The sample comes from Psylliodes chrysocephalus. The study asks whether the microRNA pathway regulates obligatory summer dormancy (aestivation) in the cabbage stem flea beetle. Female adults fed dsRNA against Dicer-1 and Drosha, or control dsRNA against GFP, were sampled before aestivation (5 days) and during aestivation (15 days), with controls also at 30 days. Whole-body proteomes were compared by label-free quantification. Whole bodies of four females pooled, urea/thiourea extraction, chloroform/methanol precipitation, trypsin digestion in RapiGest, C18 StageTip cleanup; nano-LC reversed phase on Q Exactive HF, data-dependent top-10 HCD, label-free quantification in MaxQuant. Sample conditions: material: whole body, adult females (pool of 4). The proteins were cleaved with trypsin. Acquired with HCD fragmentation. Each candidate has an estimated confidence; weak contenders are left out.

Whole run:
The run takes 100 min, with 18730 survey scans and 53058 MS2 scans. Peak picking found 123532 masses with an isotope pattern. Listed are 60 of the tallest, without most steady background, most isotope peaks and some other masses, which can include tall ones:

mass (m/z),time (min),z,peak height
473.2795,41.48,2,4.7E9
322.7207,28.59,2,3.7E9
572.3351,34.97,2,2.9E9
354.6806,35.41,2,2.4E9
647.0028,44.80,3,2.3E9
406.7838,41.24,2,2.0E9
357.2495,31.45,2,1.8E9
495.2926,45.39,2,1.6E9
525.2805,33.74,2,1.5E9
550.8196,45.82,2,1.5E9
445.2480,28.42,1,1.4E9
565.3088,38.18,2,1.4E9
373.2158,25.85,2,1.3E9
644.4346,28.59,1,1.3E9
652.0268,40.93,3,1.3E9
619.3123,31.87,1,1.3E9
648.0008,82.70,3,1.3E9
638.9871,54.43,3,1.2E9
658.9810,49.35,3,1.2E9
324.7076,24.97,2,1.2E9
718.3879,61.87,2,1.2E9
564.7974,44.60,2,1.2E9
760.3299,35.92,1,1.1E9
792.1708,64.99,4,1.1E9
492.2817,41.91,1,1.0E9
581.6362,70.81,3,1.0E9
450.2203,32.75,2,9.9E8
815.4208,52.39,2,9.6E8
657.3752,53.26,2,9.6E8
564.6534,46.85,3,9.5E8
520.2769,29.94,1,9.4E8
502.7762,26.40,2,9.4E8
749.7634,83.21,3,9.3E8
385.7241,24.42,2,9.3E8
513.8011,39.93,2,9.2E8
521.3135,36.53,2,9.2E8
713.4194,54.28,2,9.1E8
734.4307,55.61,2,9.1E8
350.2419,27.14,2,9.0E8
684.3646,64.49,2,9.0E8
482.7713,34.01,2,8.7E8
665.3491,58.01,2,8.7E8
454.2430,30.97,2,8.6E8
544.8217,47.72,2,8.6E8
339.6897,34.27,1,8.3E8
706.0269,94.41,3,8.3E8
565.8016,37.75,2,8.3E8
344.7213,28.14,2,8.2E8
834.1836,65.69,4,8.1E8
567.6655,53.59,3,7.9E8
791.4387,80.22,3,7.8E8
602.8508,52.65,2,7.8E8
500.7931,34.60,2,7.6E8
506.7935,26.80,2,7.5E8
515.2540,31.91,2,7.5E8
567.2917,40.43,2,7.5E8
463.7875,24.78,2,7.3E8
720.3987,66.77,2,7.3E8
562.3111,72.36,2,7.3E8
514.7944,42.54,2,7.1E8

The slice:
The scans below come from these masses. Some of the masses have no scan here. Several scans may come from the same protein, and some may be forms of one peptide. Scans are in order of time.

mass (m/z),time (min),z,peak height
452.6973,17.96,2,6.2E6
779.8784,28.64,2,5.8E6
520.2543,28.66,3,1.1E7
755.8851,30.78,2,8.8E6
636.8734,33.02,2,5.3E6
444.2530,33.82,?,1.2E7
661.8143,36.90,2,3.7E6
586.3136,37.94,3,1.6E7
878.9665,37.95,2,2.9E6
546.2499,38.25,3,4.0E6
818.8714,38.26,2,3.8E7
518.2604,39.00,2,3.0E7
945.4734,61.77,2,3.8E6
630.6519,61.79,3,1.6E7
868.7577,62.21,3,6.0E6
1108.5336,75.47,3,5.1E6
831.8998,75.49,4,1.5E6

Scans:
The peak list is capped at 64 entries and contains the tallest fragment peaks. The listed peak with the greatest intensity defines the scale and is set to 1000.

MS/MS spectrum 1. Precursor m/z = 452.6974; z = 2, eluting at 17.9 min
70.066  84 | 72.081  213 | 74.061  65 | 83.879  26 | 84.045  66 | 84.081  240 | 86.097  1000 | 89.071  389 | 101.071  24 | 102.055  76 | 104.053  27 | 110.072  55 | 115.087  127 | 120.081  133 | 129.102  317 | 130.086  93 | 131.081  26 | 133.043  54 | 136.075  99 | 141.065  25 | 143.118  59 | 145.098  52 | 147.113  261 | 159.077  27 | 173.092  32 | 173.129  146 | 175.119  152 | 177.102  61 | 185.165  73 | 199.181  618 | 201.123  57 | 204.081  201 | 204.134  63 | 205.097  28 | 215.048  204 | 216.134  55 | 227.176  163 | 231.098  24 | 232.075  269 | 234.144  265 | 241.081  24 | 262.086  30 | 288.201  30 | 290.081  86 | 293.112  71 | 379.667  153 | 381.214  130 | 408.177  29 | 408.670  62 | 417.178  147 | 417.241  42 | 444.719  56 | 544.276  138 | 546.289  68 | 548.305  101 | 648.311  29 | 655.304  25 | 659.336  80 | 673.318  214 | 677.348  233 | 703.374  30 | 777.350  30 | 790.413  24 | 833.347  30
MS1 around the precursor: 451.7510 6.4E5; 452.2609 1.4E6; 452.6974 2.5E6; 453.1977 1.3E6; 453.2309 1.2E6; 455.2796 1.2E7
Peak identities: 147.113 = y1, 234.144 = y2, 381.214 = y3, 544.276 = y4, 673.318 = y5, 833.347 = y6, 417.178 = y6^2, 232.075 = b2, 129.102 = y1-18, 130.086 = y1-17, 216.134 = y2-18, 655.304 = y5-18, 408.177 = y6-18^2, 204.081 = a2, 84.045 = immonium E-18, 84.081 = immonium K-17, 102.055 = immonium E, 120.081 = immonium F, 133.043 = immonium C(cam), 136.075 = immonium Y
Hits:
  AC[+57.0215]EYFSK (prob. 99%)
Protein: Cytochrome c oxidase subunit (PSYICH_LOCUS486, A0A9P0G7T2)

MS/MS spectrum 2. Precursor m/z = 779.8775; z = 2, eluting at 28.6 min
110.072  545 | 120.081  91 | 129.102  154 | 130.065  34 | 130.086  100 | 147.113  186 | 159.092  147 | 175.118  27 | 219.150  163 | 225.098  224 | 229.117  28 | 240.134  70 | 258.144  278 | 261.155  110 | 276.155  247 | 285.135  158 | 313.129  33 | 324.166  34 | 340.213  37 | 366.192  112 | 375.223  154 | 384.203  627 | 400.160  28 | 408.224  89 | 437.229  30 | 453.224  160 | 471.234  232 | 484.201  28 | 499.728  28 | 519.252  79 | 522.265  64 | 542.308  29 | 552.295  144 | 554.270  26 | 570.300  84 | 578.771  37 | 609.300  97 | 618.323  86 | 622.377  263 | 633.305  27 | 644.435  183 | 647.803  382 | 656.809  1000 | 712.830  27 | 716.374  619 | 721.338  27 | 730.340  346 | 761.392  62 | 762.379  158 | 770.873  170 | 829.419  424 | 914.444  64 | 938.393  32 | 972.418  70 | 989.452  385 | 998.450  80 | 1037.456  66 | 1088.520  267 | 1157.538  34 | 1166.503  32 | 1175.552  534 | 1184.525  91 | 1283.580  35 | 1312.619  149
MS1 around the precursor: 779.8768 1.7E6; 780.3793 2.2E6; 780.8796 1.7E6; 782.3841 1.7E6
Peak identities: 147.113 = y1, 276.155 = y2, 375.223 = y3, 618.323 = y5, 829.419 = y7, 989.452 = y8, 1088.520 = y9, 1175.552 = y10, 1312.619 = y11, 656.809 = y11^2, 384.203 = b3, 471.234 = b4, 570.300 = b5, 730.340 = b6, 998.450 = b9, 499.728 = b9^2, 1184.525 = b10, 129.102 = y1-18, 130.086 = y1-17, 258.144 = y2-18, 972.418 = y8-17, 1157.538 = y10-18, 647.803 = y11-18^2, 721.338 = y12-18^2, 366.192 = b3-18, 453.224 = b4-18, 552.295 = b5-18, 219.150 = a2, 542.308 = a5, 770.873 = prec-18^2, 225.098 = int HS, 229.117 = int VE, 285.135 = int FH, 324.166 = int HSV, 554.270 = int PNGWV, 110.072 = immonium H, 120.081 = immonium F, 159.092 = immonium W
Hits:
  VFHSVC[+57.0215]PNGWVEK (prob. 99%)
Protein: Cytochrome c oxidase subunit (PSYICH_LOCUS486, A0A9P0G7T2)

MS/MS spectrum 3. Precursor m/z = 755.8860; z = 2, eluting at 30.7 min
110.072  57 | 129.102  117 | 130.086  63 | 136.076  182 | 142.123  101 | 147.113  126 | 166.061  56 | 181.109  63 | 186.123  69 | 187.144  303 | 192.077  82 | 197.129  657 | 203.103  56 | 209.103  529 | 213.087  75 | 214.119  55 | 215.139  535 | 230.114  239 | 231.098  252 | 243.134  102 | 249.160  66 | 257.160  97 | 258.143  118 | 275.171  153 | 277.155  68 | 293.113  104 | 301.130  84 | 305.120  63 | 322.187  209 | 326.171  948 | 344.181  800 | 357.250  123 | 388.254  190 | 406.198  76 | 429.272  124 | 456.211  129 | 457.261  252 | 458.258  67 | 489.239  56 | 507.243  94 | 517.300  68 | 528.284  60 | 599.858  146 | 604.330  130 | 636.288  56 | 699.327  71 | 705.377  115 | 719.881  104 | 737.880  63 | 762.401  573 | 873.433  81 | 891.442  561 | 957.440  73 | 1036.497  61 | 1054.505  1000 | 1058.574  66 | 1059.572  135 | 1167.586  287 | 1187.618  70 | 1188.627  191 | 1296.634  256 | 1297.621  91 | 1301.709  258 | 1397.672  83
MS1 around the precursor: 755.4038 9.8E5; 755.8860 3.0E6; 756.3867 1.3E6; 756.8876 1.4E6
Peak identities: 147.113 = y1, 275.171 = y2, 388.254 = y3, 517.300 = y4, 604.330 = y5, 705.377 = y6, 762.401 = y7, 891.442 = y8, 1054.505 = y9, 1167.586 = y10, 1296.634 = y11, 1397.672 = y12, 215.139 = b2, 344.181 = b3, 457.261 = b4, 129.102 = y1-18, 130.086 = y1-17, 257.160 = y2-18, 258.143 = y2-17, 873.433 = y8-18, 1036.497 = y9-18, 197.129 = b2-18, 326.171 = b3-18, 187.144 = a2, 429.272 = a4, 203.103 = int TE-28, 213.087 = int TE-18, 231.098 = int TE, 243.134 = int EI, 249.160 = int IY-28, 277.155 = int IY, 293.113 = int YE, 406.198 = int EIY, 507.243 = int TEIY, 136.076 = immonium Y
Hits:
  ITEIYEGTSEIQK (prob. 99%)
Protein: Short-chain specific acyl-CoA dehydrogenase, mitochondrial (PSYICH_LOCUS10428, A0A9P0GGQ0)

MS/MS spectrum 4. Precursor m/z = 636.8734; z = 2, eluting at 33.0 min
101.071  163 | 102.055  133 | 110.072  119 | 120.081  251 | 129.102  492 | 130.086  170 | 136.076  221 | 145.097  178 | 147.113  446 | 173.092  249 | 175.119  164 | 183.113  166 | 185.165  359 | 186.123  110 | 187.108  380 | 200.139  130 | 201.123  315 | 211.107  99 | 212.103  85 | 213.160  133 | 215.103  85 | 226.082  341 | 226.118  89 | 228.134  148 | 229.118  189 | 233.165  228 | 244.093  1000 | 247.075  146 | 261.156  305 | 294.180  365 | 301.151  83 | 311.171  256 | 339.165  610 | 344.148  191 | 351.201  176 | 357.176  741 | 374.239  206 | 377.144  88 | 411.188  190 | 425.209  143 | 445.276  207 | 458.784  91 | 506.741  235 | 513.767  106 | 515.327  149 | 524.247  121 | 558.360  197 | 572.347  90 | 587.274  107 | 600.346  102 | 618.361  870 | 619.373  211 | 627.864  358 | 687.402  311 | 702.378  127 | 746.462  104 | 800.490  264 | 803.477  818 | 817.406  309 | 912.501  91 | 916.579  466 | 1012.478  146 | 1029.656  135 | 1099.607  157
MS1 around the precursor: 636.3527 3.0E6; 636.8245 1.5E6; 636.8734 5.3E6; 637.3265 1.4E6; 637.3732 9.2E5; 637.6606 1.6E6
Peak identities: 147.113 = y1, 294.180 = y2, 351.201 = y3, 618.361 = y6, 746.462 = y7, 803.477 = y8, 458.784 = y9^2, 515.327 = y10^2, 572.347 = y11^2, 244.093 = b2, 357.176 = b3, 129.102 = y1-18, 130.086 = y1-17, 226.082 = b2-18, 339.165 = b3-18, 102.055 = a1, 627.864 = prec-18^2, 186.123 = int GK, 200.139 = int NL-28, 228.134 = int NL, 120.081 = immonium F
Hits:
  ENLLGKPGIGFK (prob. 90%)
Protein: Short-chain specific acyl-CoA dehydrogenase, mitochondrial (PSYICH_LOCUS10428, A0A9P0GGQ0)
Probably mixed in: ATGNQLELALNK/2 at m/z 636.35, with 173.092 = b2, 261.156 = y2, 374.239 = y3, 445.276 = y4, 558.360 = y5, 687.402 = y6, 800.490 = y7, 1099.607 = y10

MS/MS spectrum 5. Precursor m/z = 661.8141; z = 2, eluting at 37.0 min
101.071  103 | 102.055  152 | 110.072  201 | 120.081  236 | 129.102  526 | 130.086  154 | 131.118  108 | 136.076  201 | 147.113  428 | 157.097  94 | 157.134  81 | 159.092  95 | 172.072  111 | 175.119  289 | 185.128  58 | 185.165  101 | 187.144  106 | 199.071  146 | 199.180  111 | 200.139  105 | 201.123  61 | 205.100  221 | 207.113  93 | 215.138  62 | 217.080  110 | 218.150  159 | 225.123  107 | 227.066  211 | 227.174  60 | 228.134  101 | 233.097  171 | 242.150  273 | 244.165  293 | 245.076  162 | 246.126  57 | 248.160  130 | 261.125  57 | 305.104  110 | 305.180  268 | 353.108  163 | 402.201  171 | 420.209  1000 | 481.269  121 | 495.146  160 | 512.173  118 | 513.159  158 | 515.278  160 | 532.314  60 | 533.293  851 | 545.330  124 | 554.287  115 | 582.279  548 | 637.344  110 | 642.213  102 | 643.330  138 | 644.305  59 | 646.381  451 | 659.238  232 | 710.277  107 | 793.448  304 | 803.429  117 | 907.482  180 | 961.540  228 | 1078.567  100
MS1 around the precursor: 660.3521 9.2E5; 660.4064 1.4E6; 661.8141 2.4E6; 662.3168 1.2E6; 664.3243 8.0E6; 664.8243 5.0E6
Peak identities: 147.113 = y1, 248.160 = y2, 305.180 = y3, 420.209 = y4, 533.293 = y5, 646.381 = y6, 793.448 = y7, 907.482 = y8, 1078.567 = y10, 245.076 = b2, 129.102 = y1-18, 130.086 = y1-17, 402.201 = y4-18, 515.278 = y5-18, 227.066 = b2-18, 512.173 = b5-18, 513.159 = b5-17, 659.238 = b6-18, 102.055 = a1, 217.080 = a2, 172.072 = int GN, 199.180 = int IL-28, 227.174 = int IL, 120.081 = immonium F
Hits:
  EDGNNFILN[+0.9840]GTK (prob. 99%)
Protein: Short-chain specific acyl-CoA dehydrogenase, mitochondrial (PSYICH_LOCUS10428, A0A9P0GGQ0)

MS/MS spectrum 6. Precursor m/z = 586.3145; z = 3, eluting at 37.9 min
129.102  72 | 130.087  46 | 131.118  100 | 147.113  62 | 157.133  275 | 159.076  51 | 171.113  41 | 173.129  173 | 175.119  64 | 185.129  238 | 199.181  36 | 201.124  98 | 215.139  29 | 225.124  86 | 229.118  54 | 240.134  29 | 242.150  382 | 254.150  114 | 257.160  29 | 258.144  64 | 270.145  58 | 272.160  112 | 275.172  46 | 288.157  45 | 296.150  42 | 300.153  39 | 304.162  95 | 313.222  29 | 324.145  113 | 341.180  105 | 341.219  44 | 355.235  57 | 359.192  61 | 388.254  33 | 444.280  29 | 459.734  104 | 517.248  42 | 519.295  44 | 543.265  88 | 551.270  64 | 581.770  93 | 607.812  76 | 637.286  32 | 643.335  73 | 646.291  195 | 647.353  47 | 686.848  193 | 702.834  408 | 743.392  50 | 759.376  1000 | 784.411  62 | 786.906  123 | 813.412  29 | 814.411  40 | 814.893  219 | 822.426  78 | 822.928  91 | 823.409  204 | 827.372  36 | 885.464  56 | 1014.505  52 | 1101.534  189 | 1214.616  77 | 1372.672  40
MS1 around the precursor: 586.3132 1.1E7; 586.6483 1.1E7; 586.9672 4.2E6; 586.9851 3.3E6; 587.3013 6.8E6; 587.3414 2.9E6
Peak identities: 147.113 = y1, 275.172 = y2, 388.254 = y3, 519.295 = y4, 647.353 = y5, 784.411 = y6, 885.464 = y7, 1014.505 = y8, 1101.534 = y9, 551.270 = y9^2, 1214.616 = y10, 607.812 = y10^2, 643.335 = y11^2, 686.848 = y12^2, 743.392 = y13^2, 786.906 = y14^2, 822.426 = y15^2, 185.129 = b2, 272.160 = b3, 129.102 = y1-18, 130.087 = y1-17, 257.160 = y2-18, 258.144 = y2-17, 813.412 = y15-18^2, 254.150 = b3-18, 157.133 = a2, 270.145 = int SLS-18, 288.157 = int SLS, 359.192 = int ASLS, 822.928 = y15^2 isotope
Hits:
  IASLSALSETHQMLQK (prob. 99%)
Protein: Short-chain specific acyl-CoA dehydrogenase, mitochondrial (PSYICH_LOCUS10428, A0A9P0GGQ0)

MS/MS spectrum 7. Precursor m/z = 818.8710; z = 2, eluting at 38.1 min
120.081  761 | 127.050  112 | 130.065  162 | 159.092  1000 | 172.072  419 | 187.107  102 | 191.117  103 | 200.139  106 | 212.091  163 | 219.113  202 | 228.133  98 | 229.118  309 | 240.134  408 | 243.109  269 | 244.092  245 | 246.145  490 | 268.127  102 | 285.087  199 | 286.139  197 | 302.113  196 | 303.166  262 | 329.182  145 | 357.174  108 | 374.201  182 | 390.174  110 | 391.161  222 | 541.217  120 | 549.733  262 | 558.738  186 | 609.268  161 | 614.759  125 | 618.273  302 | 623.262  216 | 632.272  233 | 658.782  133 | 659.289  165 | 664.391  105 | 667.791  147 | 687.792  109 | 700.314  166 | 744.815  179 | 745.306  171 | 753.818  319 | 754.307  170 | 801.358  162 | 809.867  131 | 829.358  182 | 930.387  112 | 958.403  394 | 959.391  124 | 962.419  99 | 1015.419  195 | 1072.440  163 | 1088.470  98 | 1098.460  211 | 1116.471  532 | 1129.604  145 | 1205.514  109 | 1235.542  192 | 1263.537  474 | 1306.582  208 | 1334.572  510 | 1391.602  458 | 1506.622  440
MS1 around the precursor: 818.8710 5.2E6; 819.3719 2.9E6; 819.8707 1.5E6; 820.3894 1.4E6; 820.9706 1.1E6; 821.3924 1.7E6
Peak identities: 246.145 = y2, 303.166 = y3, 374.201 = y4, 302.113 = b2, 700.314 = b5, 829.358 = b6, 958.403 = b7, 1015.419 = b8, 1116.471 = b9, 558.738 = b9^2, 1263.537 = b10, 632.272 = b10^2, 1334.572 = b11, 667.791 = b11^2, 1391.602 = b12, 228.133 = y2-18, 229.118 = y2-17, 286.139 = y3-17, 357.174 = y4-17, 1098.460 = b9-18, 549.733 = b9-18^2, 623.262 = b10-18^2, 658.782 = b11-18^2, 687.792 = b12-17^2, 744.815 = b13-17^2, 801.358 = a6, 1088.470 = a9, 1235.542 = a10, 1306.582 = a11, 809.867 = prec-18^2, 172.072 = int GN, 191.117 = int FA-28, 219.113 = int FA, 243.109 = int NQ, 390.174 = int FAGN, 120.081 = immonium F, 159.092 = immonium W, 659.289 = b11-18^2 isotope
Hits:
  WDNQREEGTFAGNI (prob. 99%)
Protein: Cytochrome c oxidase subunit (PSYICH_LOCUS486, A0A9P0G7T2)

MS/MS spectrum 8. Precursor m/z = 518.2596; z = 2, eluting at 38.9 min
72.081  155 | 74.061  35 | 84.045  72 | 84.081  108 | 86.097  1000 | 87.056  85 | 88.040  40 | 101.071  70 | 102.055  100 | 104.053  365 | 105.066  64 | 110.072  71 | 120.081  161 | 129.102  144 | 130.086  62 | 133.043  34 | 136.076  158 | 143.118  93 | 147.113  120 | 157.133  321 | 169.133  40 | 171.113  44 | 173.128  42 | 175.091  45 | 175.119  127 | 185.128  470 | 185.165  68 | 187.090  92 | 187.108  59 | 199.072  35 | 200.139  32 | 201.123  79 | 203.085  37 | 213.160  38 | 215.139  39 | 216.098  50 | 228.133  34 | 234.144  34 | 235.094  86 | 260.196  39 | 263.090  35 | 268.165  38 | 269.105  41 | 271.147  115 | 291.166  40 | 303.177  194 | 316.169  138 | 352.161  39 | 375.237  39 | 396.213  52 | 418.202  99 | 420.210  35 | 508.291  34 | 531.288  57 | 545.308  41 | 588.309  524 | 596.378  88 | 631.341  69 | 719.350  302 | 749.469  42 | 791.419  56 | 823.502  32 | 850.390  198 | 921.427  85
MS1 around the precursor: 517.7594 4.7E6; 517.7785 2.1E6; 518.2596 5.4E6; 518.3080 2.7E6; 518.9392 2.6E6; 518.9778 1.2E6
Peak identities: 175.119 = y1, 303.177 = y3, 418.202 = y4, 531.288 = y5, 588.309 = y6, 719.350 = y7, 850.390 = y8, 921.427 = y9, 185.128 = b2, 316.169 = b3, 157.133 = a2, 143.118 = int GL-28, 171.113 = int GL, 175.091 = int AM-28, 203.085 = int AM, 235.094 = int MM-28, 263.090 = int MM, 86.097 = immonium L/I, 88.040 = immonium D, 104.053 = immonium M
Hits:
  LAMMGLDAGR selected as M+1 (prob. 99%)
Protein: Short-chain specific acyl-CoA dehydrogenase, mitochondrial (PSYICH_LOCUS10428, A0A9P0GGQ0)

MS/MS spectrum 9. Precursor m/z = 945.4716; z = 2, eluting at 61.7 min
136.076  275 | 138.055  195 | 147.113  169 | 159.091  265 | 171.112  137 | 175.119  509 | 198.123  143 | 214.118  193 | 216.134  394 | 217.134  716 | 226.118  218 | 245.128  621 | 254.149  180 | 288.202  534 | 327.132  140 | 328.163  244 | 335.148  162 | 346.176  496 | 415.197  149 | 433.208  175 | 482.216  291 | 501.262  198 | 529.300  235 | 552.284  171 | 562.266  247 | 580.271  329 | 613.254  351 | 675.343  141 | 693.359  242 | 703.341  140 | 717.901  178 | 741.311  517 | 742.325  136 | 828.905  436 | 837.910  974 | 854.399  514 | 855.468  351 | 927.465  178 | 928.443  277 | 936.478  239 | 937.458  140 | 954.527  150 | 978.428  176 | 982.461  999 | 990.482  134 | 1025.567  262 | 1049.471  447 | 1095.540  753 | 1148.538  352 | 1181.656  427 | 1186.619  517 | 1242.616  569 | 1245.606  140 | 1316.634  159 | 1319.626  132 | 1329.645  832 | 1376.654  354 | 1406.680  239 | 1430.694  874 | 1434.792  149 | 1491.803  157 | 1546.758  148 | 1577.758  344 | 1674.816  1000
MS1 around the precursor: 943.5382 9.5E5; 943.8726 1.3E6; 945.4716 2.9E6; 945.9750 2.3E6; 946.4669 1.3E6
Peak identities: 175.119 = y1, 335.148 = y2, 482.216 = y3, 613.254 = y4, 741.311 = y5, 854.399 = y6, 982.461 = y7, 1095.540 = y8, 1242.616 = y9, 1329.645 = y10, 1430.694 = y11, 1577.758 = y12, 1674.816 = y13, 837.910 = y13^2, 216.134 = b2, 828.905 = y13-18^2, 198.123 = b2-18, 936.478 = prec-18^2, 217.134 = int PF-28, 245.128 = int PF, 328.163 = int PFT-18, 346.176 = int PFT, 433.208 = int PFTS, 693.359 = int PFTSFI
Hits:
  SKPFTSFIQLQMFC[+57.0215]R (prob. 99%)
Protein: Elongation factor Tu (PSYICH_LOCUS1584, A0A9P0G7E2)

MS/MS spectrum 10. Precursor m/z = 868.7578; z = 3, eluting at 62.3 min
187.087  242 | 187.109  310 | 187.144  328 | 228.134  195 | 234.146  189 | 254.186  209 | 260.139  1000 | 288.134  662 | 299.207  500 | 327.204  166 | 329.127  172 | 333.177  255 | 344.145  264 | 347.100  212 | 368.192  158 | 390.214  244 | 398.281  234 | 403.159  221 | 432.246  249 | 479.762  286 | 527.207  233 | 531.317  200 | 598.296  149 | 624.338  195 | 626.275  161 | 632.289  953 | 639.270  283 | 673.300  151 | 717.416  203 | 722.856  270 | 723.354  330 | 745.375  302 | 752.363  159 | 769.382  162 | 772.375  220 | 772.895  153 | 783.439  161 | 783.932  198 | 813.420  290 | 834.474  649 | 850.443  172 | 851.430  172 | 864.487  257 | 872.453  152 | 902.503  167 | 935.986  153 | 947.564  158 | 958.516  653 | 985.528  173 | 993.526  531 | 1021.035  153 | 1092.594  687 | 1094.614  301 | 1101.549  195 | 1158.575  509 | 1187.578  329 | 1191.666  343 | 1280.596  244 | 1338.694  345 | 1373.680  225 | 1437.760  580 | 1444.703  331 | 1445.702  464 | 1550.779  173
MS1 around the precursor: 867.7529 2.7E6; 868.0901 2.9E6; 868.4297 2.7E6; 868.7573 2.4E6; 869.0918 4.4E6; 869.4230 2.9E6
Peak identities: 234.146 = y2, 632.289 = y6, 745.375 = y7, 1444.703 = y13, 722.856 = y13^2, 772.375 = y14^2, 935.986 = y17^2, 985.528 = y18^2, 1021.035 = y19^2, 1158.575 = y21^2, 288.134 = b2, 403.159 = b3, 813.420 = y15-17^2, 260.139 = a2, 347.100 = int DC[+57.0215]A, 723.354 = y13^2 isotope, 1445.702 = y13 isotope
Hits:
  TWDC[+57.0215]AVQ[+0.9840]VVVPDKEMVLPGEDSK selected as M+1 (prob. 65%)
  TWDC[+57.0215]AVQVVVPDKEMVLPGEDSK selected as M+2 (prob. 20%)
The extra dalton could be deamidation or an isotope peak.
Protein: Elongation factor Tu (PSYICH_LOCUS1584, A0A9P0G7E2)

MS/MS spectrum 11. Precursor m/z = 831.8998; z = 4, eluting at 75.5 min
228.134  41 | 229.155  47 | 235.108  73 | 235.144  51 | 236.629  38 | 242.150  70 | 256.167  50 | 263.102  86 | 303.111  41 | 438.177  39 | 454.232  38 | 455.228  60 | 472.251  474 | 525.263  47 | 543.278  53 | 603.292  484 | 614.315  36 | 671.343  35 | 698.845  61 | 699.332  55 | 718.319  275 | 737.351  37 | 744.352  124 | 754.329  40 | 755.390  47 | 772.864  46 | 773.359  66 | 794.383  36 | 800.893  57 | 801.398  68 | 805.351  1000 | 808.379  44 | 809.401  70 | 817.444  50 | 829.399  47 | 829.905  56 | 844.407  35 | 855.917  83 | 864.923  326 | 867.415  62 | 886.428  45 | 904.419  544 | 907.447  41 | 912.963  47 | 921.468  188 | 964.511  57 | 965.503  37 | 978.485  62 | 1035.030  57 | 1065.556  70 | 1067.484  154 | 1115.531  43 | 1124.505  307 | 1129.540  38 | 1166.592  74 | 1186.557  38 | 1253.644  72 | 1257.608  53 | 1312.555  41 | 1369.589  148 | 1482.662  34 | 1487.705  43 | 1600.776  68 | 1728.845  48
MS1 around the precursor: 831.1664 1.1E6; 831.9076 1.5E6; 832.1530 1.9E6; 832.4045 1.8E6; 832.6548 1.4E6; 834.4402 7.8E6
Peak identities: 472.251 = y4, 236.629 = y4^2, 603.292 = y5, 718.319 = y6, 805.351 = y7, 904.419 = y8, 1067.484 = y9, 1124.505 = y10, 1369.589 = y13, 1482.662 = y14, 256.167 = b3, 543.278 = b6, 614.315 = b7, 1487.705 = b14, 744.352 = b14^2, 1600.776 = b15, 800.893 = b15^2, 1728.845 = b16, 864.923 = b16^2, 921.468 = b17^2, 1035.030 = b20^2, 455.228 = y4-17, 454.232 = b5-18, 525.263 = b6-18, 855.917 = b16-18^2, 228.134 = int LGG, 242.150 = int IQ, 303.111 = int GGMG, 801.398 = b15^2 isotope
Hits:
  LAASEAATFLSHQC[+57.0215]IQILGGMGYVSDMPAER selected as M+1 (prob. 99%)
Protein: Short-chain specific acyl-CoA dehydrogenase, mitochondrial (PSYICH_LOCUS10428, A0A9P0GGQ0)

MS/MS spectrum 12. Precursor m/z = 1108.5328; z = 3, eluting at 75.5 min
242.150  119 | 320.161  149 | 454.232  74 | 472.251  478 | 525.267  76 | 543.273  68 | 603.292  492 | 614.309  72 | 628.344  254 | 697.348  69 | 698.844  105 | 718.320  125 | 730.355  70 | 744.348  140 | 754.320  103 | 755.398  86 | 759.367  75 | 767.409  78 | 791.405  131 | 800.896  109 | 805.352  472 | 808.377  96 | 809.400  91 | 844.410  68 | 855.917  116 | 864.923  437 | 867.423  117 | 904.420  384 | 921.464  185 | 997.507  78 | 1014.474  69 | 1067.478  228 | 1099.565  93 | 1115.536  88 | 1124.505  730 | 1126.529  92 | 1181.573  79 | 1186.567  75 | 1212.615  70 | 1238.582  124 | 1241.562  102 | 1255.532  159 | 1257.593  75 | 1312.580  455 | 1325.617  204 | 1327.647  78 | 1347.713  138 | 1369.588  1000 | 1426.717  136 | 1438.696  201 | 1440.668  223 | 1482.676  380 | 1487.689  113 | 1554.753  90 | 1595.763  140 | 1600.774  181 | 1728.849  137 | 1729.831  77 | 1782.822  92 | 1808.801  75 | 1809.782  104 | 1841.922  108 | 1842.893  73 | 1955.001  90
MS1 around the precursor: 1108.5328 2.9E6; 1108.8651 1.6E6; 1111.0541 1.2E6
Peak identities: 472.251 = y4, 603.292 = y5, 718.320 = y6, 805.352 = y7, 904.420 = y8, 1067.478 = y9, 1124.505 = y10, 1255.532 = y11, 1312.580 = y12, 1369.588 = y13, 1482.676 = y14, 1595.763 = y15, 543.273 = b6, 614.309 = b7, 1327.647 = b13, 1487.689 = b14, 744.348 = b14^2, 1600.774 = b15, 800.896 = b15^2, 1728.849 = b16, 864.923 = b16^2, 1841.922 = b17, 921.464 = b17^2, 1955.001 = b18, 454.232 = b5-18, 525.267 = b6-18, 697.348 = b8-18, 844.410 = b9-18, 1181.573 = b12-18, 855.917 = b16-18^2, 997.507 = b19-18^2, 242.150 = int IQ, 320.161 = int ATF
Hits:
  LAASEAATFLSHQC[+57.0215]IQILGGMGYVSDMPAER (prob. 99%)
Protein: Short-chain specific acyl-CoA dehydrogenase, mitochondrial (PSYICH_LOCUS10428, A0A9P0GGQ0)

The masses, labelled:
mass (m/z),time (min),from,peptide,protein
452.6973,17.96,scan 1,AC[+57.0215]EYFSK,Cytochrome c oxidase subunit (A0A9P0G7T2)
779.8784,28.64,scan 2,VFHSVC[+57.0215]PNGWVEK,Cytochrome c oxidase subunit (A0A9P0G7T2)
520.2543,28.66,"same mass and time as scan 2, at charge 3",VFHSVC[+57.0215]PNGWVEK,Cytochrome c oxidase subunit (A0A9P0G7T2)
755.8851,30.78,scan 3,ITEIYEGTSEIQK,"Short-chain specific acyl-CoA dehydrogenase, mitochondrial (A0A9P0GGQ0)"
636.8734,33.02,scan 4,ENLLGKPGIGFK,"Short-chain specific acyl-CoA dehydrogenase, mitochondrial (A0A9P0GGQ0)"
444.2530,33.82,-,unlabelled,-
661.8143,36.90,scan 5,EDGNNFILN[+0.9840]GTK,"Short-chain specific acyl-CoA dehydrogenase, mitochondrial (A0A9P0GGQ0)"
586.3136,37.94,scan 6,IASLSALSETHQMLQK,"Short-chain specific acyl-CoA dehydrogenase, mitochondrial (A0A9P0GGQ0)"
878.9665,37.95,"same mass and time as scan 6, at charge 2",IASLSALSETHQMLQK,"Short-chain specific acyl-CoA dehydrogenase, mitochondrial (A0A9P0GGQ0)"
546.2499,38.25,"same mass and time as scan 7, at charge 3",WDNQREEGTFAGNI,Cytochrome c oxidase subunit (A0A9P0G7T2)
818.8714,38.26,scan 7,WDNQREEGTFAGNI,Cytochrome c oxidase subunit (A0A9P0G7T2)
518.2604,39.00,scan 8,LAMMGLDAGR selected as M+1,"Short-chain specific acyl-CoA dehydrogenase, mitochondrial (A0A9P0GGQ0)"
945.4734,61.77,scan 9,SKPFTSFIQLQMFC[+57.0215]R,Elongation factor Tu (A0A9P0G7E2)
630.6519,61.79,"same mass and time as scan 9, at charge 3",SKPFTSFIQLQMFC[+57.0215]R,Elongation factor Tu (A0A9P0G7E2)
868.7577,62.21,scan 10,TWDC[+57.0215]AVQ[+0.9840]VVVPDKEMVLPGEDSK selected as M+1 (uncertain),Elongation factor Tu (A0A9P0G7E2)
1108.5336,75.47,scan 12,LAASEAATFLSHQC[+57.0215]IQILGGMGYVSDMPAER,"Short-chain specific acyl-CoA dehydrogenase, mitochondrial (A0A9P0GGQ0)"
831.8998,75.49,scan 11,LAASEAATFLSHQC[+57.0215]IQILGGMGYVSDMPAER selected as M+1,"Short-chain specific acyl-CoA dehydrogenase, mitochondrial (A0A9P0GGQ0)"

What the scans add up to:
- Scans 1, 2 and 7: 3 peptides of Cytochrome c oxidase subunit (PSYICH_LOCUS486, A0A9P0G7T2). These scans cover residues 47-80 of its 80 residues.
- Scans 3, 4, 5, 6, 8, 11 and 12: 6 peptides of Short-chain specific acyl-CoA dehydrogenase, mitochondrial (PSYICH_LOCUS10428, A0A9P0GGQ0). These scans cover residues 20-35, 164-175, 243-264, 342-372 and 379-391 of its 404 residues.
- Scans 9 and 10: 2 peptides of Elongation factor Tu (PSYICH_LOCUS1584, A0A9P0G7E2). These scans cover residues 371-408 of its 469 residues.